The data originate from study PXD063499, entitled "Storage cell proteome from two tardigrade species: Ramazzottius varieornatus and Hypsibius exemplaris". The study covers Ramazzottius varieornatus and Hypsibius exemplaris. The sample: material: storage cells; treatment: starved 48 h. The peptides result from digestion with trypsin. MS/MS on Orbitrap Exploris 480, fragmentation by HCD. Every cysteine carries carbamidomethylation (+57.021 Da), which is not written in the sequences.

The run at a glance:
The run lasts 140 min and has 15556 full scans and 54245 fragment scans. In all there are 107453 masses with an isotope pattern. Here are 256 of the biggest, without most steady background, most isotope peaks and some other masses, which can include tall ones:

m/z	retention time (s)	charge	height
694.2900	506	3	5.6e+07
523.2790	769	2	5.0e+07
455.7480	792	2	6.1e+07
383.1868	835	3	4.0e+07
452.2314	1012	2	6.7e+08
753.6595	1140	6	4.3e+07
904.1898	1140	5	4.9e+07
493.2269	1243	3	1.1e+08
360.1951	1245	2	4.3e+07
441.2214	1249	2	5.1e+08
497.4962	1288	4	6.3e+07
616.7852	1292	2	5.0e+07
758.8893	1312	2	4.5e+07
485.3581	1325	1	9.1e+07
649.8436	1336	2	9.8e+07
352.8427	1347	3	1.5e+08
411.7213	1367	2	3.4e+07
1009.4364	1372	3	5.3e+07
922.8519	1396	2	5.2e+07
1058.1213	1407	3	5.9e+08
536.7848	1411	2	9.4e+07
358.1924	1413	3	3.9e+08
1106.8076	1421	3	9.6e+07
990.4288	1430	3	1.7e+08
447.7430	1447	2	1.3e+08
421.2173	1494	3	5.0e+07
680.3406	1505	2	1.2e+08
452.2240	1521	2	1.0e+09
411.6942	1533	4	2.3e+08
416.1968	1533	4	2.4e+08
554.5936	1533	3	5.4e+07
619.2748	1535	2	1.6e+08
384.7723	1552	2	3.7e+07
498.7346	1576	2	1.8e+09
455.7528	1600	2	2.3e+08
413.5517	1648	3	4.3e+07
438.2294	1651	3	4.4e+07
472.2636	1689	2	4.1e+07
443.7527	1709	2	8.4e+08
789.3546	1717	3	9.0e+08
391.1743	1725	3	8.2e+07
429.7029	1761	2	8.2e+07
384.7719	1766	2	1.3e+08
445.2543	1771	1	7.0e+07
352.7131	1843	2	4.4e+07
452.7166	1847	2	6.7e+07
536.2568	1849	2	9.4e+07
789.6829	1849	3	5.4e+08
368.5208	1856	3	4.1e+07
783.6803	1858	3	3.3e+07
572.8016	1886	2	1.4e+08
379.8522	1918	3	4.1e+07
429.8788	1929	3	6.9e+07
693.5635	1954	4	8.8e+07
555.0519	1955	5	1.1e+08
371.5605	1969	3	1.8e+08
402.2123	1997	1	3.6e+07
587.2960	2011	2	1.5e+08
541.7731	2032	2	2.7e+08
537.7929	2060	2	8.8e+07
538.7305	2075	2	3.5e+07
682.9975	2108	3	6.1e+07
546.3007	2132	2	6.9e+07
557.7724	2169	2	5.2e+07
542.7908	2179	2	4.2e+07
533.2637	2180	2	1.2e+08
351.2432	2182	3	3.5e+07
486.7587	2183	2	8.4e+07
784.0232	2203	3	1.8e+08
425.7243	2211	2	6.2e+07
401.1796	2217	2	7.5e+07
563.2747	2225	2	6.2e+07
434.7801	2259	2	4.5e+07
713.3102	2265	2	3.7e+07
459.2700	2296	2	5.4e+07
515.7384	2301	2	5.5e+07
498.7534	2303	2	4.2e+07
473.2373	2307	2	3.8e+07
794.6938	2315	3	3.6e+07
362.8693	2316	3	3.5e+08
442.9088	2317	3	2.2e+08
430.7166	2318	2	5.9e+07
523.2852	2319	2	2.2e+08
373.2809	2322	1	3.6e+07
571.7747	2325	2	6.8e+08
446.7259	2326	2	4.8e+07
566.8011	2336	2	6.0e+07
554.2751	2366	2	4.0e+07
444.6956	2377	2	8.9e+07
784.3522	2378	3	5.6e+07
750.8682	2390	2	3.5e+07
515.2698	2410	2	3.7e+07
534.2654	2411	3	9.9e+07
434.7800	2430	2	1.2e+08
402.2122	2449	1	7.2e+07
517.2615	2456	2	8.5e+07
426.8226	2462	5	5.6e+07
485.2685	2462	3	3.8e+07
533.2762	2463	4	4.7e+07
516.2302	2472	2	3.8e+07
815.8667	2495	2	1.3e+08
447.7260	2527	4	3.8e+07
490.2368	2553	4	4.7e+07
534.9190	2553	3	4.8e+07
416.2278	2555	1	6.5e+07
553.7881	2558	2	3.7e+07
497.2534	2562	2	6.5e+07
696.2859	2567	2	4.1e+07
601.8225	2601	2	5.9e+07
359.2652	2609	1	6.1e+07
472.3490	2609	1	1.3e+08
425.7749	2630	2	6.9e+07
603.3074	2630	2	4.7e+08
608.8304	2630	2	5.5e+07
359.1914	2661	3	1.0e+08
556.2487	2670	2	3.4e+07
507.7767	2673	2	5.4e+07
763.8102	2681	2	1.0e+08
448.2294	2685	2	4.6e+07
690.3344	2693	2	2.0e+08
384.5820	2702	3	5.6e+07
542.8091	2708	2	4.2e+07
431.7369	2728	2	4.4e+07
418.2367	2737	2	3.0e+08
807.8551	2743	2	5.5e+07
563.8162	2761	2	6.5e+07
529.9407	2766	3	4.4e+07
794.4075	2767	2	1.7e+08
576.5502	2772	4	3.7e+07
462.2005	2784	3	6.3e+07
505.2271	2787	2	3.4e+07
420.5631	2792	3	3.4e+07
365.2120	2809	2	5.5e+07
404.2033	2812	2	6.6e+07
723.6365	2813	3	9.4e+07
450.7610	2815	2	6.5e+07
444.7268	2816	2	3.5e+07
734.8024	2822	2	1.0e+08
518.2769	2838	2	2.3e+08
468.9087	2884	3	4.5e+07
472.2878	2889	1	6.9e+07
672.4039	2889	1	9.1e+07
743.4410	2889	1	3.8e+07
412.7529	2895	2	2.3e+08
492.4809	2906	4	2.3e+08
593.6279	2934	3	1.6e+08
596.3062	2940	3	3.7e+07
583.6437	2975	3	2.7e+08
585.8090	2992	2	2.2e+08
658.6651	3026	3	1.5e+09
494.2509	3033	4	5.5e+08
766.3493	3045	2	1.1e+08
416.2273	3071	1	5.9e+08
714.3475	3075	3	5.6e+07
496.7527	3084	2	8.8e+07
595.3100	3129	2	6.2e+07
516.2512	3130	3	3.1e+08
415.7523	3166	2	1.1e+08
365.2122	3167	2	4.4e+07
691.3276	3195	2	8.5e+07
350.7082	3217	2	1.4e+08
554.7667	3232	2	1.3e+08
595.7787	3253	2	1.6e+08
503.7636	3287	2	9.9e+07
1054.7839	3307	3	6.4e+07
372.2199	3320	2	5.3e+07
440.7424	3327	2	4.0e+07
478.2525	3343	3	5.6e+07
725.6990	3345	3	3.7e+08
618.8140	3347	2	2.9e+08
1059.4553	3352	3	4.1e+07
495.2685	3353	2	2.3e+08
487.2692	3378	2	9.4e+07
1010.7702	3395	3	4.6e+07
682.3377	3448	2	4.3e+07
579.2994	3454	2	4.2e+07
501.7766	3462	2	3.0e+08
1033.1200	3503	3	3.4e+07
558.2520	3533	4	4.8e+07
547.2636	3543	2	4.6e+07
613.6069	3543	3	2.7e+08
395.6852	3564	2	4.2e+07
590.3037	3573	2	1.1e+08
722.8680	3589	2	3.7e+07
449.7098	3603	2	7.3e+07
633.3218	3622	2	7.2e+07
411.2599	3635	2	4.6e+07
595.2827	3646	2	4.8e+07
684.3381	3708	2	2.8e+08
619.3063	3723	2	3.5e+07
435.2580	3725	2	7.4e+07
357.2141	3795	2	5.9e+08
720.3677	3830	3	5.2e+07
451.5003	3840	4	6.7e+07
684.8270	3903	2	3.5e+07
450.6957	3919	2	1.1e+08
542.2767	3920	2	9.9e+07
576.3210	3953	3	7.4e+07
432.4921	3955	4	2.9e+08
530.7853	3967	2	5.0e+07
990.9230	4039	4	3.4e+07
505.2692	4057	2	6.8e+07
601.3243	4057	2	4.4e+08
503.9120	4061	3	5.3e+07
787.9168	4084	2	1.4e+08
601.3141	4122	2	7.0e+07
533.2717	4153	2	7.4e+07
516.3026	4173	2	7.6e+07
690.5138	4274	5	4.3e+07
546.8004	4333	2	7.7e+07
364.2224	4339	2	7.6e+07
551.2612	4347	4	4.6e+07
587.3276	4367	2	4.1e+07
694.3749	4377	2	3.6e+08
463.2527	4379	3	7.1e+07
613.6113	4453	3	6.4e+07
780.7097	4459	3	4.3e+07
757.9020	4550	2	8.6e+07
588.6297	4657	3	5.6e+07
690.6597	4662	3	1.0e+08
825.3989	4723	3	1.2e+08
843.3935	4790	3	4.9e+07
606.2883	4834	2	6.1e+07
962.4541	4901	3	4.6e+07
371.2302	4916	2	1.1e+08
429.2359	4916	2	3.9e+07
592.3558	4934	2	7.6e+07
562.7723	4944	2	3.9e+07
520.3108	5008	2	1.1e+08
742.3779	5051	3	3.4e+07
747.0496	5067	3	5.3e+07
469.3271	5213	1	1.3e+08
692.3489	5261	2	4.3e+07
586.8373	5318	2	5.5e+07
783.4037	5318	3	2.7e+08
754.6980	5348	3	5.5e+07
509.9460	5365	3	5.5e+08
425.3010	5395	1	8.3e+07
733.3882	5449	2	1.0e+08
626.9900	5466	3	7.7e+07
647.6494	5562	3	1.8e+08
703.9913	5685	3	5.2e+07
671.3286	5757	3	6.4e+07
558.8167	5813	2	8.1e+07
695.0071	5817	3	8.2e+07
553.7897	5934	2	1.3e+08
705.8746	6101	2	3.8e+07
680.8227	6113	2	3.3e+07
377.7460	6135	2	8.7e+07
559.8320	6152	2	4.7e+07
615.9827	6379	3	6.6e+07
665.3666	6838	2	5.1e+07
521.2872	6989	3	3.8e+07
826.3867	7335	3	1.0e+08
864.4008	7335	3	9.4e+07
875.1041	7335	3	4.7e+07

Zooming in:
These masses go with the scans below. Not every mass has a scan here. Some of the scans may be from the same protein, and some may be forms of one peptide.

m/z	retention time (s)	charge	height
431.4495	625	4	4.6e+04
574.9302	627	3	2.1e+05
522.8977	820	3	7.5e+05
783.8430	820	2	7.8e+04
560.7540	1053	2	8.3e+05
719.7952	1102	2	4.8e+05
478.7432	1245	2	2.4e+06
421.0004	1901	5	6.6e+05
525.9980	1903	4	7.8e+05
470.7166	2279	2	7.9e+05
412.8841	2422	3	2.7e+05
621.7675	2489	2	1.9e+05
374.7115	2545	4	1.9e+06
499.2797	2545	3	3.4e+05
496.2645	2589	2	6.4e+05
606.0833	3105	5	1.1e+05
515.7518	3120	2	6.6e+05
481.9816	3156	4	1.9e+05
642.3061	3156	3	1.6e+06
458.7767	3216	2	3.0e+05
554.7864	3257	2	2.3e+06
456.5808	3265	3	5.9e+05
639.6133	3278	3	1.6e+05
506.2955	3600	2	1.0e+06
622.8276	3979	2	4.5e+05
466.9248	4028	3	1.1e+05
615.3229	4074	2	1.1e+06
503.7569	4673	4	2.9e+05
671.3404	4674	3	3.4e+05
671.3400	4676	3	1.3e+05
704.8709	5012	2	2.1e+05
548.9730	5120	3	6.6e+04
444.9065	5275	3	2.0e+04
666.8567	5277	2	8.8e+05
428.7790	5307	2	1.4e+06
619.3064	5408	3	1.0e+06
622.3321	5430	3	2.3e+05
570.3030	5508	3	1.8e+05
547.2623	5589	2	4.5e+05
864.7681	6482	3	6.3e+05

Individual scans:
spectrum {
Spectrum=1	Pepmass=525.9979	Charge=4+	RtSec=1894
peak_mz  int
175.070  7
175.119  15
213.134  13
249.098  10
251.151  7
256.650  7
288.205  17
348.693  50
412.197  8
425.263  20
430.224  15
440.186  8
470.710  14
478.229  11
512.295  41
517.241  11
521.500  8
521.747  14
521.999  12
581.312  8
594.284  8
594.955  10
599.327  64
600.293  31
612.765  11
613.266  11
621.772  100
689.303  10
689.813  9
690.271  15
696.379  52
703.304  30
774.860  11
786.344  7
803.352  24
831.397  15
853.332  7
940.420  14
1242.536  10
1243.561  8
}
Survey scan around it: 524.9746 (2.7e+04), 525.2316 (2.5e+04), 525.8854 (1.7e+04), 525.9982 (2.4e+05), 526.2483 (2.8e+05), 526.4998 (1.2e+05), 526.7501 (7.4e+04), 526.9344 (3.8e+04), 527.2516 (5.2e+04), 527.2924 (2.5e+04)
Peptide: SSQHLSDRDTDYPSSHLR (0.99)
Peak identities: 175.12 y1+ +R | 288.21 y2+ +L | 425.26 y3+ +H | 213.13 y3++ | 512.30 y4+ +S | 256.65 y4++ | 599.33 y5+ +S | 696.38 y6+ +P | 348.69 y6++ | 430.22 y7++ +Y | 774.86 y13++ | 831.40 y14++ +L | 600.29 y15+++ +H | 175.07 b2+ +SS | 440.19 b4+ +QH | 1242.54 b11+ | 621.77 b11++ | 703.30 b12++ +Y | 581.31 y5-H2O+ | 612.77 b11-H2O++ | 613.27 b11-NH3++ | 786.34 b14-H2O++ | 412.20 a4+ | 521.50 precursor-H2O++++ | 521.75 precursor-NH3++++ | 251.15 int(HL) | 522.00 precursor-NH3++++ M+1

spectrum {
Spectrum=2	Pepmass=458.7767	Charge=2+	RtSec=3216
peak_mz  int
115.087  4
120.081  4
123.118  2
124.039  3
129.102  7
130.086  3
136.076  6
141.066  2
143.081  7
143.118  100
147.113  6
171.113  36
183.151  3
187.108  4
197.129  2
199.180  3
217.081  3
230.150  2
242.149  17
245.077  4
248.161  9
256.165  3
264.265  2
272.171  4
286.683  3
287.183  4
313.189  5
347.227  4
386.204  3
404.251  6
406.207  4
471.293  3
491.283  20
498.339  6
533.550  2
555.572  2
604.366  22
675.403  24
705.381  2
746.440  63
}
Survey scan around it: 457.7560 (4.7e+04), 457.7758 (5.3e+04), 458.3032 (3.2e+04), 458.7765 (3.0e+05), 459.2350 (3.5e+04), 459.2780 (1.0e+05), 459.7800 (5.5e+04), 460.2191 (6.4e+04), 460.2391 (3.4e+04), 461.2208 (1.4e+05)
Peptide: GIAALSGVTK (0.99)
Peak identities: 147.11 y1+ +K | 248.16 y2+ +T | 347.23 y3+ +V | 404.25 y4+ +G | 491.28 y5+ +S | 604.37 y6+ +L | 675.40 y7+ +A | 746.44 y8+ +A | 171.11 b2+ +GI | 242.15 b3+ +A | 313.19 b4+ +A | 129.10 y1-H2O+ | 130.09 y1-NH3+ | 230.15 y2-H2O+ | 143.12 a2+ | 115.09 int(AA-CO) | 143.08 int(AA) | 256.17 int(IAA)

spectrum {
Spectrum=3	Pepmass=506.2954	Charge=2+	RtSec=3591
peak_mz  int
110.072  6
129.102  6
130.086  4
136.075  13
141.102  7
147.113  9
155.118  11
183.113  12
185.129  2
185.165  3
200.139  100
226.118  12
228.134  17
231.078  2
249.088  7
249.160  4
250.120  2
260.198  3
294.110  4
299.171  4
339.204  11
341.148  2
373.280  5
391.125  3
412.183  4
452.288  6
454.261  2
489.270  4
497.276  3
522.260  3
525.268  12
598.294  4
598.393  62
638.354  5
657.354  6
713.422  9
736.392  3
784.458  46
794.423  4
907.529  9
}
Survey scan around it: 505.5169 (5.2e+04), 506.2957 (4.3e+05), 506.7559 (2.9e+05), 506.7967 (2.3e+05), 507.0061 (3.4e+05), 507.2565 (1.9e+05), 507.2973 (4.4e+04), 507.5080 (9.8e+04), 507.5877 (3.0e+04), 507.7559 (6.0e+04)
Peptide: NIADPQLLK (0.99)
Peak identities: 147.11 y1+ +K | 260.20 y2+ +L | 373.28 y3+ +L | 598.39 y5+ +PQ | 713.42 y6+ +D | 784.46 y7+ +A | 228.13 b2+ +NI | 299.17 b3+ +A | 129.10 y1-H2O+ | 130.09 y1-NH3+ | 200.14 a2+ | 185.13 int(IA) | 226.12 int(PQ) | 339.20 int(PQL) | 341.15 int(DPQ) | 412.18 int(ADPQ) | 452.29 int(PQLL)

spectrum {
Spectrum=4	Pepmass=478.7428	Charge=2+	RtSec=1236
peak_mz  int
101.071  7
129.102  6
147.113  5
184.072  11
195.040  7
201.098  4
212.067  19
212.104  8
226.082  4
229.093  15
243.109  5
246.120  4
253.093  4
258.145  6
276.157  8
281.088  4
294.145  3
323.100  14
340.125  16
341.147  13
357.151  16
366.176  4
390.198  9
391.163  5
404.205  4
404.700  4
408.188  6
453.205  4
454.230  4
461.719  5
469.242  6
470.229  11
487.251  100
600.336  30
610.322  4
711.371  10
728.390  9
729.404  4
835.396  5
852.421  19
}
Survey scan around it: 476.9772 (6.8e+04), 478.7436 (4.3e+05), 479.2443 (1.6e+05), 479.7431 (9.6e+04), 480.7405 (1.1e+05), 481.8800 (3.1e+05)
Peptide: NNQLPNEK (0.99)
Peak identities: 147.11 y1+ +K | 276.16 y2+ +E | 390.20 y3+ +N | 487.25 y4+ +P | 600.34 y5+ +L | 728.39 y6+ +Q | 229.09 b2+ +NN | 357.15 b3+ +Q | 470.23 b4+ +L | 129.10 y1-H2O+ | 258.15 y2-H2O+ | 469.24 y4-H2O+ | 711.37 y6-NH3+ | 212.07 b2-NH3+ | 340.13 b3-NH3+ | 453.21 b4-NH3+ | 201.10 a2+ | 212.10 int(PN) | 243.11 int(NQ) | 341.15 int(PNE) | 454.23 int(LPNE) | 101.07 Q immonium

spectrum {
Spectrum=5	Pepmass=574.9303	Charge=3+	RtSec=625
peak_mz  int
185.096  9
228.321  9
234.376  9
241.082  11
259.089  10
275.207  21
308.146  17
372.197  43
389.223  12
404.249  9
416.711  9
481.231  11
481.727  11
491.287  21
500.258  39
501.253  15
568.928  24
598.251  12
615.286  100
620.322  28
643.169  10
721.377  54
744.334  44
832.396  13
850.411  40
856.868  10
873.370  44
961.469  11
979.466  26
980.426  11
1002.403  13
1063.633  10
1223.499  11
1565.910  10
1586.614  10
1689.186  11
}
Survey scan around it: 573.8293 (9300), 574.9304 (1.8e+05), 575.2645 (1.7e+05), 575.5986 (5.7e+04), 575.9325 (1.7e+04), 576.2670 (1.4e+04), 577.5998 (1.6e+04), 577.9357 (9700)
Peptide: RSGAQDEEETESEKK (0.99)
Peak identities: 275.21 y2+ +KK | 404.25 y3+ +E | 491.29 y4+ +S | 620.32 y5+ +E | 721.38 y6+ +T | 850.41 y7+ +E | 979.47 y8+ +E | 372.20 b4+ | 500.26 b5+ +Q | 615.29 b6+ +D | 308.15 b6++ | 744.33 b7+ +E | 873.37 b8+ +E | 1002.40 b9+ +E | 832.40 y7-H2O+ | 416.71 y7-H2O++ | 481.23 y8-H2O++ | 481.73 y8-NH3++ | 598.25 b6-NH3+ | 568.93 precursor-H2O+++

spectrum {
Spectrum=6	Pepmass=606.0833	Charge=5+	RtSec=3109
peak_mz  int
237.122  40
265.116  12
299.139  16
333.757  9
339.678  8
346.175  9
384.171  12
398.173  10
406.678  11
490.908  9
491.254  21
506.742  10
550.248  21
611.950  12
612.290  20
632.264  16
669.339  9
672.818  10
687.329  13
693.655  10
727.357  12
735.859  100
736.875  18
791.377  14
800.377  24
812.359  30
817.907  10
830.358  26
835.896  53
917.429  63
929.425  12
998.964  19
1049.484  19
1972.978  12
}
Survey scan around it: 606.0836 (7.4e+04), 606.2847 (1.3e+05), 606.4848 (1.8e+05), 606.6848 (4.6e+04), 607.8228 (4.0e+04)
Peptide: SGTDRDPTVTYYAEPPRHVYDDQSTR (0.90)
Peak identities: 491.25 y4+ | 687.33 y11++ | 735.86 y12++ +P | 490.91 y12+++ | 800.38 y13++ +E | 835.90 y14++ +A | 917.43 y15++ +Y | 611.95 y15+++ | 998.96 y16++ +Y | 1049.48 y17++ +T | 632.26 b6+ | 830.36 b8+ +PT | 929.43 b9+ +V | 346.18 y3-NH3+ | 237.12 y4-H2O++ | 791.38 y13-H2O++ | 812.36 b8-H2O+ | 406.68 b8-H2O++ | 506.74 b10-H2O++ | 265.12 int(TY) | 398.17 int(YYA) | 612.29 y15+++ M+1

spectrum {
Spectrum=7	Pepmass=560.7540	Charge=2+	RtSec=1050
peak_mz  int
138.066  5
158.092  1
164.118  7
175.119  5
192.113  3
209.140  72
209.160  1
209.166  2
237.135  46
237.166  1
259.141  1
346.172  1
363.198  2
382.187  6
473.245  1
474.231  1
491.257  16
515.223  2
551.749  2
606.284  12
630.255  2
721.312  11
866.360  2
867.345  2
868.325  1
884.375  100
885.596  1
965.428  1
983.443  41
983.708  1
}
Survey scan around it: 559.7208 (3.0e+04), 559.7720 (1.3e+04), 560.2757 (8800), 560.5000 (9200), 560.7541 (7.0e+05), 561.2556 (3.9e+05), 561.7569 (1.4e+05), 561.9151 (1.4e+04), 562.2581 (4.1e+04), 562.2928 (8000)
Peptide: HVYDDQSTR (0.99)
Peak identities: 175.12 y1+ +R | 363.20 y3+ +ST | 491.26 y4+ +Q | 606.28 y5+ +D | 721.31 y6+ +D | 884.38 y7+ +Y | 983.44 y8+ +V | 237.14 b2+ +HV | 515.22 b4+ +YD | 630.26 b5+ +D | 158.09 y1-NH3+ | 259.14 y2-NH3+ | 346.17 y3-NH3+ | 473.25 y4-H2O+ | 474.23 y4-NH3+ | 866.36 y7-H2O+ | 867.35 y7-NH3+ | 965.43 y8-H2O+ | 382.19 b3-H2O+ | 209.14 a2+ | 551.75 precursor-H2O++

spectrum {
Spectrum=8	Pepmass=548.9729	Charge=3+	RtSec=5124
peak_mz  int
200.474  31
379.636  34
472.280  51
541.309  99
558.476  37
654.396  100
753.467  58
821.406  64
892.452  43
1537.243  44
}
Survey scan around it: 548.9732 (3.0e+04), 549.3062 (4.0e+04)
Peptide: GVRLDLVASDFPVEK (0.90)
Peak identities: 472.28 y4+ | 821.41 y7+ +SDF | 892.45 y8+ +A | 541.31 b5+ | 654.40 b6+ +L | 753.47 b7+ +V

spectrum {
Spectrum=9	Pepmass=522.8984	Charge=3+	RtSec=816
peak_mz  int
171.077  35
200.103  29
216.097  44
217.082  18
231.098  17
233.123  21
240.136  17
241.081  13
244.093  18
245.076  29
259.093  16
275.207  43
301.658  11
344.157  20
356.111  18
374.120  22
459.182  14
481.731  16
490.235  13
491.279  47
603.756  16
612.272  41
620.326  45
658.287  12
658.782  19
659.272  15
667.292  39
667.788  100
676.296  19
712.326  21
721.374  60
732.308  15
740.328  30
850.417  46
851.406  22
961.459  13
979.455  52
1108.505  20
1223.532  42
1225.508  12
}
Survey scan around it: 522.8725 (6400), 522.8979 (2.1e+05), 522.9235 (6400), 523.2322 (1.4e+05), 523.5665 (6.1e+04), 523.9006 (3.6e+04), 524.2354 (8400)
Compared with scan 5, this peptide measures about 156.10 Da lighter. The peaks in common include scan 5's y2+, y4+, y5+, y6+, y7+ and y8+. Moved by the same mass: scan 5's b4+ to 216.10 (b3+ here), b5+ to 344.16 (b4+ here), b6+ to 459.18 (b5+ here).
Peptide: SGAQDEEETESEKK (0.99)
Peak identities: 275.21 y2+ +KK | 491.28 y4+ +SE | 620.33 y5+ +E | 721.37 y6+ +T | 850.42 y7+ +E | 979.46 y8+ +E | 490.24 y8++ | 1108.51 y9+ +E | 1223.53 y10+ +D | 612.27 y10++ | 676.30 y11++ +Q | 740.33 y13++ +GA | 216.10 b3+ +SGA | 344.16 b4+ +Q | 459.18 b5+ +D | 301.66 y5-H2O++ | 961.46 y8-H2O+ | 603.76 y10-NH3++ | 667.29 y11-H2O++ | 667.79 y11-NH3++ | 200.10 int(AQ) | 217.08 int(ES) | 231.10 int(ET) | 241.08 int(EE-H2O) | 244.09 int(QD) | 245.08 int(DE) | 259.09 int(EE) | 356.11 int(DEE-H2O) | 374.12 int(DEE)

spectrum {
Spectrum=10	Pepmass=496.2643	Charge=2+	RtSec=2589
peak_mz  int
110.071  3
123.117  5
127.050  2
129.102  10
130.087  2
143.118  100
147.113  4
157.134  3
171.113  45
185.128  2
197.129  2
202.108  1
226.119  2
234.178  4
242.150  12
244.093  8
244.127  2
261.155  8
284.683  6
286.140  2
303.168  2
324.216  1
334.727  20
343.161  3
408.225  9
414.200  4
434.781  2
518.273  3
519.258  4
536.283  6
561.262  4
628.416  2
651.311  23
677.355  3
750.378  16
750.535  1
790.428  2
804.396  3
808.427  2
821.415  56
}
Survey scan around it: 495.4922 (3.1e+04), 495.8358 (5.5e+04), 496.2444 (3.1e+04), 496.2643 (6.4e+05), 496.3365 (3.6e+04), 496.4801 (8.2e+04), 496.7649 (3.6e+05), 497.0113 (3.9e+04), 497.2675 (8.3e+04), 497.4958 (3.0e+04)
Peptide: AVAVDQFNK (0.99)
Peak identities: 147.11 y1+ +K | 261.16 y2+ +N | 408.23 y3+ +F | 536.28 y4+ +Q | 651.31 y5+ +D | 750.38 y6+ +V | 821.42 y7+ +A | 171.11 b2+ +AV | 242.15 b3+ +A | 129.10 y1-H2O+ | 130.09 y1-NH3+ | 244.13 y2-NH3+ | 518.27 y4-H2O+ | 519.26 y4-NH3+ | 804.40 y7-NH3+ | 143.12 a2+ | 244.09 int(DQ) | 286.14 int(AVD) | 343.16 int(VDQ) | 414.20 int(AVDQ)

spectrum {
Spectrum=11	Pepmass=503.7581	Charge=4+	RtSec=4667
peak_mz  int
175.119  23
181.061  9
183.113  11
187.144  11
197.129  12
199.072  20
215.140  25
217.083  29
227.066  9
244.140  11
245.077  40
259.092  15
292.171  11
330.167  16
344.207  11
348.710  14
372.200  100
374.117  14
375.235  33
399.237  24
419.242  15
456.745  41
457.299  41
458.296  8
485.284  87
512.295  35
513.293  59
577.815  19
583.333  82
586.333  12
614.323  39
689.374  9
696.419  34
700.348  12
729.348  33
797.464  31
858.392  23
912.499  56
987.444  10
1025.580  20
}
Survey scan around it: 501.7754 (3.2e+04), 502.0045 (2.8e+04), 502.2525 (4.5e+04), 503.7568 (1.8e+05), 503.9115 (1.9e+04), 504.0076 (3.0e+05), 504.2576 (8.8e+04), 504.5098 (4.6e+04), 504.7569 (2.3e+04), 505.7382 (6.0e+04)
Peptide: RSQLEDEELDTLAHSLR (0.99)
Peak identities: 175.12 y1+ +R | 375.24 y3+ +SL | 512.30 y4+ +H | 583.33 y5+ +A | 292.17 y5++ | 696.42 y6+ +L | 348.71 y6++ | 797.46 y7+ +T | 399.24 y7++ | 912.50 y8+ +D | 456.75 y8++ | 1025.58 y9+ +L | 513.29 y9++ | 577.82 y10++ +E | 244.14 b2+ +RS | 372.20 b3+ +Q | 485.28 b4+ +L | 614.32 b5+ +E | 729.35 b6+ +D | 858.39 b7+ +E | 987.44 b8+ +E | 344.21 a3+ | 586.33 a5+ | 187.14 int(TL-CO) | 197.13 int(TL-H2O) | 199.07 int(DT-H2O) | 215.14 int(TL) | 217.08 int(DT) | 227.07 int(ED-H2O) | 245.08 int(ED) | 259.09 int(EE) | 330.17 int(LDT) | 374.12 int(EDE)

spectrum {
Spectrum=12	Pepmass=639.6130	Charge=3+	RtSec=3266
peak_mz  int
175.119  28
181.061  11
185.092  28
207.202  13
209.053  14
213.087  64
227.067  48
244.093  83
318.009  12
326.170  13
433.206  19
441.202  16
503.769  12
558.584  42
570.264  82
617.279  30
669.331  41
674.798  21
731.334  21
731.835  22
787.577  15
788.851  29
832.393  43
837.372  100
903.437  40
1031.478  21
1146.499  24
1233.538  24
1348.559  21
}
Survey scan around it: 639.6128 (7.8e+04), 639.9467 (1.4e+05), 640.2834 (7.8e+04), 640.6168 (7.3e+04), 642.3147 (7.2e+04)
Peptide: DQPDLDSDQAYVHEER (0.99)
Peak identities: 175.12 y1+ +R | 433.21 y3+ +EE | 570.26 y4+ +H | 669.33 y5+ +V | 832.39 y6+ +Y | 903.44 y7+ +A | 1031.48 y8+ +Q | 1146.50 y9+ +D | 1233.54 y10+ +S | 617.28 y10++ | 1348.56 y11+ +D | 674.80 y11++ | 731.33 y12++ +L | 788.85 y13++ +D | 837.37 y14++ +P | 558.58 y14+++ | 244.09 b2+ +DQ | 326.17 y5-H2O++ | 227.07 b2-NH3+ | 185.09 int(PD-CO) | 213.09 int(PD) | 731.84 y12++ M+1

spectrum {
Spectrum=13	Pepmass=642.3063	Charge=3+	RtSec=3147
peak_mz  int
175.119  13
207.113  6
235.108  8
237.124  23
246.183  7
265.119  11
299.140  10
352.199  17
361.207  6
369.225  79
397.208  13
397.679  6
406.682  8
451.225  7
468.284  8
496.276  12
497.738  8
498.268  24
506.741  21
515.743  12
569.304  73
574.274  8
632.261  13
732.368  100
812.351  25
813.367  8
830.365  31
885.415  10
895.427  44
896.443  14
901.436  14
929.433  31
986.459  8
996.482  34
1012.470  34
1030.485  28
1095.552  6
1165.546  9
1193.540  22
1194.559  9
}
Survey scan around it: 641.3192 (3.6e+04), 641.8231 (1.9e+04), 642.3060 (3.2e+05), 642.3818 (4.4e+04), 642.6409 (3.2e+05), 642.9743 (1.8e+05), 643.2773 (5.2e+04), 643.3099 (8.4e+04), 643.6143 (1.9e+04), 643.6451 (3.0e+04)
Against scan 6, this peptide measures about 1101.48 Da lighter. Shared peaks include scan 6's b6+, b8+ and b9+.
Peptide: SGTDRDPTVTYYAEPPR (0.99)
Peak identities: 175.12 y1+ +R | 369.23 y3+ +PP | 498.27 y4+ +E | 569.30 y5+ +A | 732.37 y6+ +Y | 895.43 y7+ +Y | 996.48 y8+ +T | 1095.55 y9+ +V | 632.26 b6+ | 830.37 b8+ +PT | 929.43 b9+ +V | 1030.49 b10+ +T | 515.74 b10++ | 1193.54 b11+ +Y | 352.20 y3-NH3+ | 812.35 b8-H2O+ | 406.68 b8-H2O++ | 1012.47 b10-H2O+ | 506.74 b10-H2O++ | 901.44 a9+ | 1165.55 a11+ | 207.11 int(YA-CO) | 235.11 int(YA) | 237.12 int(TY-CO) | 265.12 int(TY)

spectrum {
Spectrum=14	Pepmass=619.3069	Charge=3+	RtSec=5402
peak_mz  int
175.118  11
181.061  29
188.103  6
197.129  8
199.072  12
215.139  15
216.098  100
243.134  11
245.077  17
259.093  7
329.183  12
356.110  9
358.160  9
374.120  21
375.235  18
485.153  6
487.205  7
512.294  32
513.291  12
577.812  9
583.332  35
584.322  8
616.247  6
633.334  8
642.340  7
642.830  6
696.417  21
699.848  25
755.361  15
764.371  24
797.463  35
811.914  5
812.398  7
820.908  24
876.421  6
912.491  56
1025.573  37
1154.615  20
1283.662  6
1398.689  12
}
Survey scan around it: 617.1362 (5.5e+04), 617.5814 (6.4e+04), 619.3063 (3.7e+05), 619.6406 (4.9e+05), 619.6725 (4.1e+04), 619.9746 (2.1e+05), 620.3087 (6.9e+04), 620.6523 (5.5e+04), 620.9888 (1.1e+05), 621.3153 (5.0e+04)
Against scan 11, this peptide measures about 156.10 Da lighter. Recurring here: that scan's y4+, y5+, y6+, y7+, y8+, y9+, y9++ and y10++. Moved by the same mass: scan 11's b3+ to 216.10 (b2+ here), b4+ to 329.18 (b3+ here).
Peptide: SQLEDEELDTLAHSLR (0.99)
Peak identities: 175.12 y1+ +R | 375.24 y3+ +SL | 512.29 y4+ +H | 583.33 y5+ +A | 696.42 y6+ +L | 797.46 y7+ +T | 912.49 y8+ +D | 1025.57 y9+ +L | 513.29 y9++ | 1154.62 y10+ +E | 577.81 y10++ | 1283.66 y11+ +E | 642.34 y11++ | 1398.69 y12+ +D | 699.85 y12++ | 764.37 y13++ +E | 820.91 y14++ +L | 216.10 b2+ +SQ | 329.18 b3+ +L | 633.33 y11-H2O++ | 755.36 y13-H2O++ | 812.40 y14-NH3++ | 876.42 y15-NH3++ | 199.07 b2-NH3+ | 188.10 a2+ | 197.13 int(TL-H2O) | 215.14 int(TL) | 243.13 int(LE) | 245.08 int(ED) | 259.09 int(EE) | 356.11 int(EDE-H2O) | 358.16 int(LED) | 374.12 int(EDE) | 487.21 int(LEDE)

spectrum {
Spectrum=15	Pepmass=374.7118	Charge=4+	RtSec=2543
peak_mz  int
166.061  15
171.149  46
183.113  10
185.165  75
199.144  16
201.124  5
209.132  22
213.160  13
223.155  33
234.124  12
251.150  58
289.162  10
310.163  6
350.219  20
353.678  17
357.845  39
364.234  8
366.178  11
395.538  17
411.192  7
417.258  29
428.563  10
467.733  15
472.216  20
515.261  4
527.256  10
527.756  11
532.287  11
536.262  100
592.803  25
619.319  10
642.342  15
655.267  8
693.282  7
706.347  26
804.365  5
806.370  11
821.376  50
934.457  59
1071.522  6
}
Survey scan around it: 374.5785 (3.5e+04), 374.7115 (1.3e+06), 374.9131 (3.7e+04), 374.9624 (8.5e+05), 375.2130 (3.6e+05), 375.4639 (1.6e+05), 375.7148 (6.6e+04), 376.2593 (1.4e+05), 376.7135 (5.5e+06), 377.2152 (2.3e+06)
Peptide: IVVIHLDSSDNRK (0.99)
Peak identities: 417.26 y3+ +NRK | 209.13 y3++ | 532.29 y4+ +D | 619.32 y5+ +S | 310.16 y5++ | 706.35 y6+ +S | 353.68 y6++ | 821.38 y7+ +D | 411.19 y7++ | 934.46 y8+ +L | 467.73 y8++ | 1071.52 y9+ +H | 536.26 y9++ | 357.85 y9+++ | 592.80 y10++ +I | 395.54 y10+++ | 642.34 y11++ +V | 428.56 y11+++ | 213.16 b2+ +IV | 515.26 y4-NH3+ | 527.26 y9-H2O++ | 527.76 y9-NH3++ | 185.17 a2+ | 171.15 int(VV-CO) | 199.14 int(VV) | 223.16 int(IH-CO) | 251.15 int(IH) | 350.22 int(VIH) | 364.23 int(IHL) | 366.18 int(HLD)

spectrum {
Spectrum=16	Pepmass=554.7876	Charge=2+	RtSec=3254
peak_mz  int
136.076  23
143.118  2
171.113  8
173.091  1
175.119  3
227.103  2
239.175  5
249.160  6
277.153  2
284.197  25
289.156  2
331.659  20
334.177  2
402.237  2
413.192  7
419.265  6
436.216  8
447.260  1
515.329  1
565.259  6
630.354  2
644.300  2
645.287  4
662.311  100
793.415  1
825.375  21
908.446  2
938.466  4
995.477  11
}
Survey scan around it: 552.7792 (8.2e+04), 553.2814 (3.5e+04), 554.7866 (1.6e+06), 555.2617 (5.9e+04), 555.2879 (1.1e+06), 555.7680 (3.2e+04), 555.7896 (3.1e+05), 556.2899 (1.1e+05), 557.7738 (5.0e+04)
Peptide: LGLYPESSSR (0.99)
Peak identities: 175.12 y1+ +R | 436.22 y4+ +SSS | 565.26 y5+ +E | 662.31 y6+ +P | 331.66 y6++ | 825.38 y7+ +Y | 413.19 y7++ | 938.47 y8+ +L | 995.48 y9+ +G | 171.11 b2+ +LG | 284.20 b3+ +L | 447.26 b4+ +Y | 644.30 y6-H2O+ | 645.29 y6-NH3+ | 143.12 a2+ | 419.27 a4+ | 227.10 int(PE) | 249.16 int(LY-CO) | 277.15 int(LY) | 334.18 int(GLY) | 136.08 Y immonium

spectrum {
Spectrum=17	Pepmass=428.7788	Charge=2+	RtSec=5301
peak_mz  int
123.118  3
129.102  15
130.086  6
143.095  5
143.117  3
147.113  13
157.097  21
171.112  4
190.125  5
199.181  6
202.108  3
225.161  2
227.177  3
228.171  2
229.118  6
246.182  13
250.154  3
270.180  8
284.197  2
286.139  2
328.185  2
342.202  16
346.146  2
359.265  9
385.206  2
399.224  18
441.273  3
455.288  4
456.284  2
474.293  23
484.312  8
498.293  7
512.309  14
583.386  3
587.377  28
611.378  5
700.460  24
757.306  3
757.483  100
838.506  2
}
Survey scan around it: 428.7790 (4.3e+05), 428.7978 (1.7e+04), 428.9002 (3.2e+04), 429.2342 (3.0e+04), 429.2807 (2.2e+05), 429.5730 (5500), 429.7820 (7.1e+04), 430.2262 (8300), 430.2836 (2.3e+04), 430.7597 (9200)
Peptide: VGLIDLVK (0.99)
Peak identities: 147.11 y1+ +K | 246.18 y2+ +V | 359.27 y3+ +L | 474.29 y4+ +D | 587.38 y5+ +I | 700.46 y6+ +L | 757.48 y7+ +G | 157.10 b2+ +VG | 270.18 b3+ +L | 498.29 b5+ +ID | 611.38 b6+ +L | 130.09 y1-NH3+ | 228.17 y2-H2O+ | 456.28 y4-H2O+ | 129.10 a2+ | 583.39 a6+ | 143.12 int(GL-CO) | 171.11 int(GL) | 199.18 int(LI-CO) | 227.18 int(LI) | 229.12 int(ID) | 284.20 int(GLI) | 328.19 int(DLV) | 342.20 int(LID) | 399.22 int(GLID) | 441.27 int(IDLV) | 455.29 int(LIDL)

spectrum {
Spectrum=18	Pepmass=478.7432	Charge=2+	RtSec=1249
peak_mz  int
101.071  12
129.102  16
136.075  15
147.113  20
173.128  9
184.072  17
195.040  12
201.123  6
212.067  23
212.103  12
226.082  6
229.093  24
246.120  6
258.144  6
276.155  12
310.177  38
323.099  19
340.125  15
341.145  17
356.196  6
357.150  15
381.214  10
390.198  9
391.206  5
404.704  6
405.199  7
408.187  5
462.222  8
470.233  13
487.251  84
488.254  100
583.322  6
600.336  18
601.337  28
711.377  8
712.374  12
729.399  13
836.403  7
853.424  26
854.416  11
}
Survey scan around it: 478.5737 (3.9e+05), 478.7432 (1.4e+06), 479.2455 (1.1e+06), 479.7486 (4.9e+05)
The same precursor as scan 4 and at about the same time. Recurring here: scan 4's b2+, b3+, b4+, y1+, y2+, y3+, y4+ and y5+.
Peptide: NNQLPNEK (0.99)
Peak identities: 147.11 y1+ +K | 276.16 y2+ +E | 390.20 y3+ +N | 487.25 y4+ +P | 600.34 y5+ +L | 229.09 b2+ +NN | 357.15 b3+ +Q | 470.23 b4+ +L | 129.10 y1-H2O+ | 258.14 y2-H2O+ | 212.07 b2-NH3+ | 340.13 b3-NH3+ | 341.15 int(PNE) | 101.07 Q immonium

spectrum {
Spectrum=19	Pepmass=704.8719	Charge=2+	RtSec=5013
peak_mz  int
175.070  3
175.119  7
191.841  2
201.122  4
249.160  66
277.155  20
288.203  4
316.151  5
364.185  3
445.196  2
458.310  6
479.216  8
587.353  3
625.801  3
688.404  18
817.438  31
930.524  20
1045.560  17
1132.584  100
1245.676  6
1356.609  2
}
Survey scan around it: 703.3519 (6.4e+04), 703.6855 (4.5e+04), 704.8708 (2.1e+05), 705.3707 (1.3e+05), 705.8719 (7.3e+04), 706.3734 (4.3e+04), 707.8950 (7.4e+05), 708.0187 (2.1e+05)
Peptide: YISDIETEGILR (0.99)
Peak identities: 175.12 y1+ +R | 288.20 y2+ +L | 458.31 y4+ +GI | 587.35 y5+ +E | 688.40 y6+ +T | 817.44 y7+ +E | 930.52 y8+ +I | 1045.56 y9+ +D | 1132.58 y10+ +S | 1245.68 y11+ +I | 277.16 b2+ +YI | 364.19 b3+ +S | 479.22 b4+ +D | 249.16 a2+ | 201.12 int(IS) | 316.15 int(ISD) | 445.20 int(SDIE)

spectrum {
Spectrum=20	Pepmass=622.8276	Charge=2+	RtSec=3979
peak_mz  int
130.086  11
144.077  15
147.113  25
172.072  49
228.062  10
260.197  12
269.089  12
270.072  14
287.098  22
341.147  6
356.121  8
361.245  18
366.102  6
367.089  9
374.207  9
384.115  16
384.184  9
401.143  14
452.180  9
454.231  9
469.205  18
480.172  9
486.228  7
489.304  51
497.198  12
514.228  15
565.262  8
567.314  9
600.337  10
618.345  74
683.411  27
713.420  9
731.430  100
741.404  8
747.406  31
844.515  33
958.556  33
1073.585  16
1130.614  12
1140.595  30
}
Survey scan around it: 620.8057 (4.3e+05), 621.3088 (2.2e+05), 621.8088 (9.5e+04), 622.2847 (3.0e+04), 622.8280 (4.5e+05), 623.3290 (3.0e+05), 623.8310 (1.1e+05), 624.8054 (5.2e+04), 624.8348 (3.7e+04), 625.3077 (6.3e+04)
Peptide: NGDNLLEGATIK (0.99)
Peak identities: 147.11 y1+ +K | 260.20 y2+ +I | 361.25 y3+ +T | 489.30 y5+ +GA | 618.35 y6+ +E | 731.43 y7+ +L | 844.52 y8+ +L | 958.56 y9+ +N | 1073.59 y10+ +D | 1130.61 y11+ +G | 172.07 b2+ +NG | 287.10 b3+ +D | 401.14 b4+ +N | 514.23 b5+ +L | 130.09 y1-NH3+ | 600.34 y6-H2O+ | 713.42 y7-H2O+ | 269.09 b3-H2O+ | 270.07 b3-NH3+ | 384.12 b4-NH3+ | 497.20 b5-NH3+ | 144.08 a2+ | 486.23 a5+

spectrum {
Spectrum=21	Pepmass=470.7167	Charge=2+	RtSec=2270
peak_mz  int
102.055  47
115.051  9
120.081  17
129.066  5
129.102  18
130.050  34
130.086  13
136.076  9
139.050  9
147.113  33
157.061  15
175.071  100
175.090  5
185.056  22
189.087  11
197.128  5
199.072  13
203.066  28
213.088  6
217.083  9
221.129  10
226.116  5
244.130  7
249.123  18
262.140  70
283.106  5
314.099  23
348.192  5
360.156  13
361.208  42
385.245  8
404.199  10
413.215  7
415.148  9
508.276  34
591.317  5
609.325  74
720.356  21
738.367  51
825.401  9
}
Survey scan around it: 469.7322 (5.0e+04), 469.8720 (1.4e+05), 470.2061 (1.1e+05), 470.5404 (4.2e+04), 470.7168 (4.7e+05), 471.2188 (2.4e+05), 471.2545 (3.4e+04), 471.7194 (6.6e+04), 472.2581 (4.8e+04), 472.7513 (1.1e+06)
Peptide: DSETFVDK (0.99)
Peak identities: 147.11 y1+ +K | 262.14 y2+ +D | 361.21 y3+ +V | 508.28 y4+ +F | 609.33 y5+ +T | 738.37 y6+ +E | 825.40 y7+ +S | 203.07 b2+ +DS | 129.10 y1-H2O+ | 130.09 y1-NH3+ | 244.13 y2-H2O+ | 591.32 y5-H2O+ | 720.36 y6-H2O+ | 404.20 y7-H2O++ | 185.06 b2-H2O+ | 314.10 b3-H2O+ | 415.15 b4-H2O+ | 175.07 a2+ | 189.09 int(SE-CO) | 199.07 int(SE-H2O) | 217.08 int(SE) | 221.13 int(TF-CO) | 249.12 int(TF) | 348.19 int(TFV) | 102.06 E immonium | 120.08 F immonium

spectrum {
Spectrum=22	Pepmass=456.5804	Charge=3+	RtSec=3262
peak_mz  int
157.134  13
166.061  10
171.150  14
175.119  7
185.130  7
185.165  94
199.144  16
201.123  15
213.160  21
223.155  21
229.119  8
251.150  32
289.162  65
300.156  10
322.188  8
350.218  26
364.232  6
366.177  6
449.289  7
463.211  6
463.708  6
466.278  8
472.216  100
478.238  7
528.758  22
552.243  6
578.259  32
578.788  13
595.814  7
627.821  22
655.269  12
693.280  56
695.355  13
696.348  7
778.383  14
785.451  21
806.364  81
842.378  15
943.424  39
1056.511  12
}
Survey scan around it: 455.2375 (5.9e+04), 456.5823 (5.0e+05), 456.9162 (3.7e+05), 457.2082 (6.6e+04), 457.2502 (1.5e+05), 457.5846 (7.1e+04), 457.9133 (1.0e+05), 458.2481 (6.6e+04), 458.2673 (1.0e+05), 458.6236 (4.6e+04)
Against scan 15, this peptide measures about 128.10 Da lighter. Shared peaks include scan 15's b2+. Moved by the same mass: that scan's y3+ to 289.16 (y2+ here), y6+ to 578.26 (y5+ here), y7+ to 693.28 (y6+ here), y8+ to 806.36 (y7+ here), y9+ to 943.42 (y8+ here).
Peptide: IVVIHLDSSDNR (0.99)
Peak identities: 175.12 y1+ +R | 289.16 y2+ +N | 578.26 y5+ +SSD | 693.28 y6+ +D | 806.36 y7+ +L | 943.42 y8+ +H | 472.22 y8++ | 1056.51 y9+ +I | 528.76 y9++ | 627.82 y11++ +VV | 213.16 b2+ +IV | 463.21 y8-H2O++ | 185.17 a2+ | 171.15 int(VV-CO) | 199.14 int(VV) | 201.12 int(LD-CO) | 223.16 int(IH-CO) | 229.12 int(LD) | 251.15 int(IH) | 350.22 int(VIH) | 364.23 int(IHL) | 366.18 int(HLD) | 449.29 int(VVIH) | 463.71 y8-H2O++ M+1

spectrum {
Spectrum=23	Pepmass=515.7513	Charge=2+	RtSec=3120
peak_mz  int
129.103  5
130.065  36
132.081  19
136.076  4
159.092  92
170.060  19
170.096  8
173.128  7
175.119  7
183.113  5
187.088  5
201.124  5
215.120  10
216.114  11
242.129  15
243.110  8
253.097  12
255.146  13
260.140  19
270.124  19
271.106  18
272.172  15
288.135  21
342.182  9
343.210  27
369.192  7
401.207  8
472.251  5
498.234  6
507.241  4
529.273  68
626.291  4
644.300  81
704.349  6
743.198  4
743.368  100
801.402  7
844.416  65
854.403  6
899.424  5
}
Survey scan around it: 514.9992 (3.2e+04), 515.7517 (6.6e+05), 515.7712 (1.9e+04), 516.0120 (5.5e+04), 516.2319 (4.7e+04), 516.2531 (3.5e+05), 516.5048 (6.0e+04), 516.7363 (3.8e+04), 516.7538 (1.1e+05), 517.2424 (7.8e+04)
Peptide: WTVDGEAPR (0.99)
Peak identities: 175.12 y1+ +R | 272.17 y2+ +P | 343.21 y3+ +A | 472.25 y4+ +E | 529.27 y5+ +G | 644.30 y6+ +D | 743.37 y7+ +V | 844.42 y8+ +T | 288.14 b2+ +WT | 255.15 y2-NH3+ | 626.29 y6-H2O+ | 270.12 b2-H2O+ | 369.19 b3-H2O+ | 260.14 a2+ | 507.24 precursor-NH3++ | 173.13 int(TV-CO) | 183.11 int(TV-H2O) | 201.12 int(TV) | 159.09 W immonium

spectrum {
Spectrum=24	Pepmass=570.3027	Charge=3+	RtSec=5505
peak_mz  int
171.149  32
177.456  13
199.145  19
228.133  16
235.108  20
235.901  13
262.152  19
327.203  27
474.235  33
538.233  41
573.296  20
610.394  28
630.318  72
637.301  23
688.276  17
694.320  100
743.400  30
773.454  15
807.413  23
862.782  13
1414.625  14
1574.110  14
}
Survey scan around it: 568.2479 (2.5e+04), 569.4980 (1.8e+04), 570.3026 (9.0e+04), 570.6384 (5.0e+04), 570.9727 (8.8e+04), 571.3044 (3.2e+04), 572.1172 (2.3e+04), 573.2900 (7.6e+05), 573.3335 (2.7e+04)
Peptide: VVQVIAYELGVEM(ox)SR (0.99)
Peak identities: 262.15 y2+ +SR | 538.23 y4+ +EM(ox) | 637.30 y5+ +V | 694.32 y6+ +G | 199.15 b2+ +VV | 327.20 b3+ +Q | 610.39 b6+ +VIA | 773.45 b7+ +Y | 474.24 y4-CH4SO+ | 573.30 y5-CH4SO+ | 630.32 y6-CH4SO+ | 171.15 a2+ | 228.13 int(VQ) | 235.11 int(AY)

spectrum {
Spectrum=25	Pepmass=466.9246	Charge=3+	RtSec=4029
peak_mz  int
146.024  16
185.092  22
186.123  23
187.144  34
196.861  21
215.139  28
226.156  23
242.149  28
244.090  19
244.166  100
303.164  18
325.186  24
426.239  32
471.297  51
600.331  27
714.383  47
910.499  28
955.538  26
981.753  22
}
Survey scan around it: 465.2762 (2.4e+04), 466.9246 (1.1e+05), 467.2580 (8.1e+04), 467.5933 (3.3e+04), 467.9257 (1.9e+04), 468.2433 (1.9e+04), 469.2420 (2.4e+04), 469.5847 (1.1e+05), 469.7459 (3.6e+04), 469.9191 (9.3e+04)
Peptide: GALTTLQNEVQPK (0.99)
Peak identities: 244.17 y2+ +PK | 471.30 y4+ +VQ | 600.33 y5+ +E | 714.38 y6+ +N | 955.54 y8+ +LQ | 242.15 b3+ +GAL | 226.16 y2-H2O+ | 325.19 b4-H2O+ | 426.24 b5-H2O+ | 187.14 int(LT-CO) | 215.14 int(LT)

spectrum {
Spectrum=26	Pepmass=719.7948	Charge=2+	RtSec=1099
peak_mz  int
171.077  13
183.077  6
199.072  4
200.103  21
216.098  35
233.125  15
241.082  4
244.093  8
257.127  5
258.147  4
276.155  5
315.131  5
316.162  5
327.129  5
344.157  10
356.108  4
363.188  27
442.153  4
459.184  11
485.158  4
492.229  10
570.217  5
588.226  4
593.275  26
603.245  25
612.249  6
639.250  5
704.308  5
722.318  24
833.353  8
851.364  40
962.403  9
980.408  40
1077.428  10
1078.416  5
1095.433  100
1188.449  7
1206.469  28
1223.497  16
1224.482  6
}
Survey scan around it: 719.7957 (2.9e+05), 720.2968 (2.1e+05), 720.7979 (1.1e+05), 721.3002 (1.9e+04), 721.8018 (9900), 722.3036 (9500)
Compared with scan 9, the neutral mass is about 128.10 Da lighter. Recurring here: that scan's b3+, b4+ and b5+. Shifted by that mass: that scan's y4+ to 363.19 (y3+ here), y5+ to 492.23 (y4+ here), y6+ to 593.28 (y5+ here), y7+ to 722.32 (y6+ here), y8+ to 851.36 (y7+ here).
Peptide: SGAQDEEETESEK (0.99)
Peak identities: 276.16 y2+ +EK | 363.19 y3+ +S | 492.23 y4+ +E | 593.28 y5+ +T | 722.32 y6+ +E | 851.36 y7+ +E | 980.41 y8+ +E | 1095.43 y9+ +D | 1223.50 y10+ +Q | 612.25 y10++ | 216.10 b3+ +SGA | 344.16 b4+ +Q | 459.18 b5+ +D | 588.23 b6+ +E | 258.15 y2-H2O+ | 704.31 y6-H2O+ | 833.35 y7-H2O+ | 962.40 y8-H2O+ | 1077.43 y9-H2O+ | 1078.42 y9-NH3+ | 1206.47 y10-NH3+ | 603.25 y10-H2O++ | 639.25 y11-NH3++ | 327.13 b4-NH3+ | 442.15 b5-NH3+ | 570.22 b6-H2O+ | 316.16 a4+ | 200.10 int(AQ) | 244.09 int(QD) | 257.13 int(GAQ) | 315.13 int(AQD)

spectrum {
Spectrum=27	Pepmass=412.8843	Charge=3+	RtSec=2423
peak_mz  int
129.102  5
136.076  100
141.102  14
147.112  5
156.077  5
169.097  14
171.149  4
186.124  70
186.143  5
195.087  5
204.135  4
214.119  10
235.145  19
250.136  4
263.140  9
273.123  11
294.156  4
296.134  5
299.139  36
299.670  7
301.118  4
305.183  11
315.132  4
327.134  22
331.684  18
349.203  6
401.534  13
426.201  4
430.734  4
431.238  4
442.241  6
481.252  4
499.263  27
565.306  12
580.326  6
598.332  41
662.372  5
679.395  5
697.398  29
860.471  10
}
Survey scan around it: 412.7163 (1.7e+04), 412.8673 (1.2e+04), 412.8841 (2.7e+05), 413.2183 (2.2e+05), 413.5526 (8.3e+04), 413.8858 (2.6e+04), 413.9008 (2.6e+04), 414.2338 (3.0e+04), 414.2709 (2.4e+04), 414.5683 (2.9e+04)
Peptide: NVYYVVGHTGK (0.99)
Peak identities: 147.11 y1+ +K | 204.14 y2+ +G | 305.18 y3+ +T | 442.24 y4+ +H | 499.26 y5+ +G | 250.14 y5++ | 598.33 y6+ +V | 299.67 y6++ | 697.40 y7+ +V | 349.20 y7++ | 860.47 y8+ +Y | 430.73 y8++ | 214.12 b2+ +NV | 129.10 y1-H2O+ | 481.25 y5-H2O+ | 580.33 y6-H2O+ | 679.40 y7-H2O+ | 186.12 a2+ | 195.09 int(GH) | 235.15 int(VY-CO) | 263.14 int(VY) | 294.16 int(VGH) | 296.13 int(GHT) | 299.14 int(YY-CO) | 327.13 int(YY) | 426.20 int(VYY) | 136.08 Y immonium | 431.24 y8++ M+1

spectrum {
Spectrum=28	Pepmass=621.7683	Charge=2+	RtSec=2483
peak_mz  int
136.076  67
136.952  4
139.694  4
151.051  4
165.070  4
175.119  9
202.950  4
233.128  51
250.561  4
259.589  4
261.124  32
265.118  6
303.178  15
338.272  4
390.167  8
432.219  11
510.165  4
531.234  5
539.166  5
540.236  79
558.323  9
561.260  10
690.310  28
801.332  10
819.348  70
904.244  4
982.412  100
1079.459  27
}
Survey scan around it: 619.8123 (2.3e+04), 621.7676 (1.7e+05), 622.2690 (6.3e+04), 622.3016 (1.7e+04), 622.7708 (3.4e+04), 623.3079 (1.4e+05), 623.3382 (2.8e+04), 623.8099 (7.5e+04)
Peptide: YPYEEEEQR (0.99)
Peak identities: 175.12 y1+ +R | 303.18 y2+ +Q | 432.22 y3+ +E | 561.26 y4+ +E | 690.31 y5+ +E | 819.35 y6+ +E | 982.41 y7+ +Y | 1079.46 y8+ +P | 540.24 y8++ | 261.12 b2+ +YP | 801.33 y6-H2O+ | 531.23 y8-H2O++ | 233.13 a2+ | 390.17 int(PYE) | 136.08 Y immonium

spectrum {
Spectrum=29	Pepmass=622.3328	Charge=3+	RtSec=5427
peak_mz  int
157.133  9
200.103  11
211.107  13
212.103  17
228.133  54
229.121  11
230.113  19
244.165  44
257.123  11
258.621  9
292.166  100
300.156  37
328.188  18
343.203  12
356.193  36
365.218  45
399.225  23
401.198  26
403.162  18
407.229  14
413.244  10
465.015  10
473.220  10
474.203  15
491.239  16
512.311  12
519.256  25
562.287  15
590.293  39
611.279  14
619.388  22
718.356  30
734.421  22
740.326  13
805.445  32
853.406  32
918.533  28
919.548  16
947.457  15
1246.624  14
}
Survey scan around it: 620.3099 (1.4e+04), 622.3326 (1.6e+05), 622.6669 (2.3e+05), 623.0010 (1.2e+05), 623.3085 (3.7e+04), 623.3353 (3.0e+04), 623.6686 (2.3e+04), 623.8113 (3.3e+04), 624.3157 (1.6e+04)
Peptide: VQQYAQTQLADLVYKP (0.99)
Peak identities: 244.17 y2+ +KP | 407.23 y3+ +Y | 619.39 y5+ +LV | 734.42 y6+ +D | 805.45 y7+ +A | 918.53 y8+ +L | 228.13 b2+ +VQ | 356.19 b3+ +Q | 519.26 b4+ +Y | 590.29 b5+ +A | 718.36 b6+ +Q | 947.46 b8+ +TQ | 1246.62 b11+ +LAD | 211.11 b2-NH3+ | 200.10 int(AQ) | 212.10 int(QT-H2O) | 230.11 int(QT) | 257.12 int(QQ) | 292.17 int(YK) | 300.16 int(LAD) | 328.19 int(DLV) | 399.23 int(ADLV)

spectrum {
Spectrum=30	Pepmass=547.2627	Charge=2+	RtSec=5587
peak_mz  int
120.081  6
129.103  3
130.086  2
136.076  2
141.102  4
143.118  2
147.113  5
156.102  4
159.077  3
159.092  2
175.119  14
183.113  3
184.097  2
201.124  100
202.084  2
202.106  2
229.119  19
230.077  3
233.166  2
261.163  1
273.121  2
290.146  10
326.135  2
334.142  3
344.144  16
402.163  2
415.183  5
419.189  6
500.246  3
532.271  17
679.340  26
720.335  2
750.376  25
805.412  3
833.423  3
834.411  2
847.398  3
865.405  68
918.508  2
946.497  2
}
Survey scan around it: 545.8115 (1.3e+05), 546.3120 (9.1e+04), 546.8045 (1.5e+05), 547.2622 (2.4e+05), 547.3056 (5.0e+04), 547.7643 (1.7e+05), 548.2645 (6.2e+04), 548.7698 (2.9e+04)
Peptide: DIDAFLEDR (0.99)
Peak identities: 175.12 y1+ +R | 290.15 y2+ +D | 419.19 y3+ +E | 532.27 y4+ +L | 679.34 y5+ +F | 750.38 y6+ +A | 865.41 y7+ +D | 229.12 b2+ +DI | 344.14 b3+ +D | 415.18 b4+ +A | 273.12 y2-NH3+ | 402.16 y3-NH3+ | 847.40 y7-H2O+ | 326.14 b3-H2O+ | 201.12 a2+ | 334.14 int(DAF) | 120.08 F immonium

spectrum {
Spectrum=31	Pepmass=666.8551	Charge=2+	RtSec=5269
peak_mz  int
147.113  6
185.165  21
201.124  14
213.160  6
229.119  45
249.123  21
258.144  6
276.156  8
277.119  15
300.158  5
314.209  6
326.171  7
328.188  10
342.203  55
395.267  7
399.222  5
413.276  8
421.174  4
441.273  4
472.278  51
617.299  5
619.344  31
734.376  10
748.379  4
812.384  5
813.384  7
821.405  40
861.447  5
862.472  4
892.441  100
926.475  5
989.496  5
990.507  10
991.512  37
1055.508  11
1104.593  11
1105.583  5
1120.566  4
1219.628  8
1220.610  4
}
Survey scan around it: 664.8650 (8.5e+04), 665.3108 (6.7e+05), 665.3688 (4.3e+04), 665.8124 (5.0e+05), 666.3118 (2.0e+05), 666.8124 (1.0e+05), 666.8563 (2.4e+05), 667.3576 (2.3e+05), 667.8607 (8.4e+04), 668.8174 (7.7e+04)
Relative to scan 8, this peptide measures about 312.20 Da lighter. The peaks in common include that scan's y4+, y7+ and y8+. Moved by the same mass: that scan's b6+ to 342.20 (b3+ here), b7+ to 441.27 (b4+ here).
Peptide: LDLVASDFPVEK (0.99)
Peak identities: 147.11 y1+ +K | 276.16 y2+ +E | 472.28 y4+ +PV | 619.34 y5+ +F | 734.38 y6+ +D | 821.41 y7+ +S | 892.44 y8+ +A | 991.51 y9+ +V | 1104.59 y10+ +L | 1219.63 y11+ +D | 229.12 b2+ +LD | 342.20 b3+ +L | 441.27 b4+ +V | 258.14 y2-H2O+ | 201.12 a2+ | 314.21 a3+ | 413.28 a4+ | 185.17 int(LV-CO) | 213.16 int(LV) | 326.17 int(PVE) | 328.19 int(DLV) | 399.22 int(DLVA) | 421.17 int(ASDF)

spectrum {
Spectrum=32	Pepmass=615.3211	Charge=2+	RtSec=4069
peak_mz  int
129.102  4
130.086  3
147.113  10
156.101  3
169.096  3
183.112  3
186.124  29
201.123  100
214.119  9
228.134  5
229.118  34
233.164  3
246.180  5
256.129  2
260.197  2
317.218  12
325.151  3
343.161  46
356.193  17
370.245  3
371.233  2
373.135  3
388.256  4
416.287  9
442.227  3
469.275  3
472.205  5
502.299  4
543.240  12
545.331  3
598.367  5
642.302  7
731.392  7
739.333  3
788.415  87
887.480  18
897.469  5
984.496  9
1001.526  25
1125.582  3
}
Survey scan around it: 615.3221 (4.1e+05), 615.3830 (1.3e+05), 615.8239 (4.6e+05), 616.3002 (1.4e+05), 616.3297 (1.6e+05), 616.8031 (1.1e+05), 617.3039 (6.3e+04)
Peptide: DINVGDAEVAVK (0.99)
Peak identities: 147.11 y1+ +K | 246.18 y2+ +V | 317.22 y3+ +A | 416.29 y4+ +V | 545.33 y5+ +E | 731.39 y7+ +DA | 788.42 y8+ +G | 887.48 y9+ +V | 1001.53 y10+ +N | 229.12 b2+ +DI | 343.16 b3+ +N | 442.23 b4+ +V | 129.10 y1-H2O+ | 130.09 y1-NH3+ | 984.50 y10-NH3+ | 325.15 b3-H2O+ | 201.12 a2+ | 186.12 int(NV-CO) | 214.12 int(NV) | 228.13 int(IN) | 373.14 int(GDAE)

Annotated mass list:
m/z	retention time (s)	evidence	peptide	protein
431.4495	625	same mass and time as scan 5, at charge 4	RSGAQDEEETESEKK	Uncharacterized protein (A0A1D1UW02)
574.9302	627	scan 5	RSGAQDEEETESEKK	Uncharacterized protein (A0A1D1UW02)
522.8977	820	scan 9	SGAQDEEETESEKK	Uncharacterized protein (A0A1D1UW02)
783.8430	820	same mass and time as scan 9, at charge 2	SGAQDEEETESEKK	Uncharacterized protein (A0A1D1UW02)
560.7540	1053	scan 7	HVYDDQSTR	Uncharacterized protein (A0A1D1UW02)
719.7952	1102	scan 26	SGAQDEEETESEK	Uncharacterized protein (A0A1D1UW02)
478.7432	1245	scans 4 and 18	NNQLPNEK	Di-N-acetylchitobiase (A0A1D1W5P0)
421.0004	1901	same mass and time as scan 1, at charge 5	SSQHLSDRDTDYPSSHLR	Uncharacterized protein (A0A1D1UW02)
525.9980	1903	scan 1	SSQHLSDRDTDYPSSHLR	Uncharacterized protein (A0A1D1UW02)
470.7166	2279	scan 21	DSETFVDK	Uncharacterized protein (A0A1D1UW02)
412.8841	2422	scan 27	NVYYVVGHTGK	FAD-binding PCMH-type domain-containing protein (A0A1D1VP50)
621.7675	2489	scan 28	YPYEEEEQR	Uncharacterized protein (A0A1D1UW02)
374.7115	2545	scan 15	IVVIHLDSSDNRK	Uncharacterized protein (A0A1D1UW02)
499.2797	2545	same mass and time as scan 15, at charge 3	IVVIHLDSSDNRK	Uncharacterized protein (A0A1D1UW02)
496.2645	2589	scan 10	AVAVDQFNK	FAD-binding PCMH-type domain-containing protein (A0A1D1VP50)
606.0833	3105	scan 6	SGTDRDPTVTYYAEPPRHVYDDQSTR	Uncharacterized protein (A0A1D1UW02)
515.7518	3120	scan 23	WTVDGEAPR	Di-N-acetylchitobiase (A0A1D1W5P0)
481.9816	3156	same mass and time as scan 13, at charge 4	SGTDRDPTVTYYAEPPR	Uncharacterized protein (A0A1D1UW02)
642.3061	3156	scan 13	SGTDRDPTVTYYAEPPR	Uncharacterized protein (A0A1D1UW02)
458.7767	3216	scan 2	GIAALSGVTK	FAD-binding PCMH-type domain-containing protein (A0A1D1VP50)
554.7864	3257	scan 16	LGLYPESSSR	Uncharacterized protein (A0A1D1UW02)
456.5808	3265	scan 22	IVVIHLDSSDNR	Uncharacterized protein (A0A1D1UW02)
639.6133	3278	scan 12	DQPDLDSDQAYVHEER	Uncharacterized protein (A0A1D1UW02)
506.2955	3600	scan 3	NIADPQLLK	FAD-binding PCMH-type domain-containing protein (A0A1D1VP50)
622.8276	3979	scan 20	NGDNLLEGATIK	FAD-binding PCMH-type domain-containing protein (A0A1D1VP50)
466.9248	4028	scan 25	GALTTLQNEVQPK	FAD-binding PCMH-type domain-containing protein (A0A1D1VP50)
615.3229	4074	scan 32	DINVGDAEVAVK	FAD-binding PCMH-type domain-containing protein (A0A1D1VP50)
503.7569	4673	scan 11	RSQLEDEELDTLAHSLR	Uncharacterized protein (A0A1D1UW02)
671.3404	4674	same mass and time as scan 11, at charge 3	RSQLEDEELDTLAHSLR	Uncharacterized protein (A0A1D1UW02)
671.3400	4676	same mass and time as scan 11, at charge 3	RSQLEDEELDTLAHSLR	Uncharacterized protein (A0A1D1UW02)
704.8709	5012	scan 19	YISDIETEGILR	FAD-binding PCMH-type domain-containing protein (A0A1D1VP50)
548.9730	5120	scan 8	GVRLDLVASDFPVEK	Di-N-acetylchitobiase (A0A1D1W5P0)
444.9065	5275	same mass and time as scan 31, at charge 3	LDLVASDFPVEK	Di-N-acetylchitobiase (A0A1D1W5P0)
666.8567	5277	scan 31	LDLVASDFPVEK	Di-N-acetylchitobiase (A0A1D1W5P0)
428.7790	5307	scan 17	VGLIDLVK	Di-N-acetylchitobiase (A0A1D1W5P0)
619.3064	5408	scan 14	SQLEDEELDTLAHSLR	Uncharacterized protein (A0A1D1UW02)
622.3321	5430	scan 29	VQQYAQTQLADLVYKP	FAD-binding PCMH-type domain-containing protein (A0A1D1VP50)
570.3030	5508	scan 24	VVQVIAYELGVEM(ox)SR	FAD-binding PCMH-type domain-containing protein (A0A1D1VP50)
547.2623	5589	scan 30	DIDAFLEDR	Uncharacterized protein (A0A1D1UW02)
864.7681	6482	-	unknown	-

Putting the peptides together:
- Scans 1, 5, 6, 7, 9, 11, 12, 13, 14, 15, 16, 21, 22, 26, 28 and 30: 16 peptides of Uncharacterized protein (RvY_05556-1, A0A1D1UW02). These scans cover residues 55-97, 125-150, 198-206, 209-218, 224-231, 285-297, 354-370 and 413-427 of its 455 residues.
- Scans 2, 3, 10, 19, 20, 24, 25, 27, 29 and 32: 10 peptides of FAD-binding PCMH-type domain-containing protein (RvY_13260, A0A1D1VP50). These scans cover residues 250-260, 276-285, 467-488, 569-580, 696-707, 929-940, 961-969, 1024-1038 and 1298-1313 of its 1313 residues.
- Scans 4, 8, 17, 18, 23 and 31: 5 peptides of Di-N-acetylchitobiase (RvY_18422-1, A0A1D1W5P0). These scans cover residues 108-122, 164-171, 319-327 and 402-409 of its 416 residues.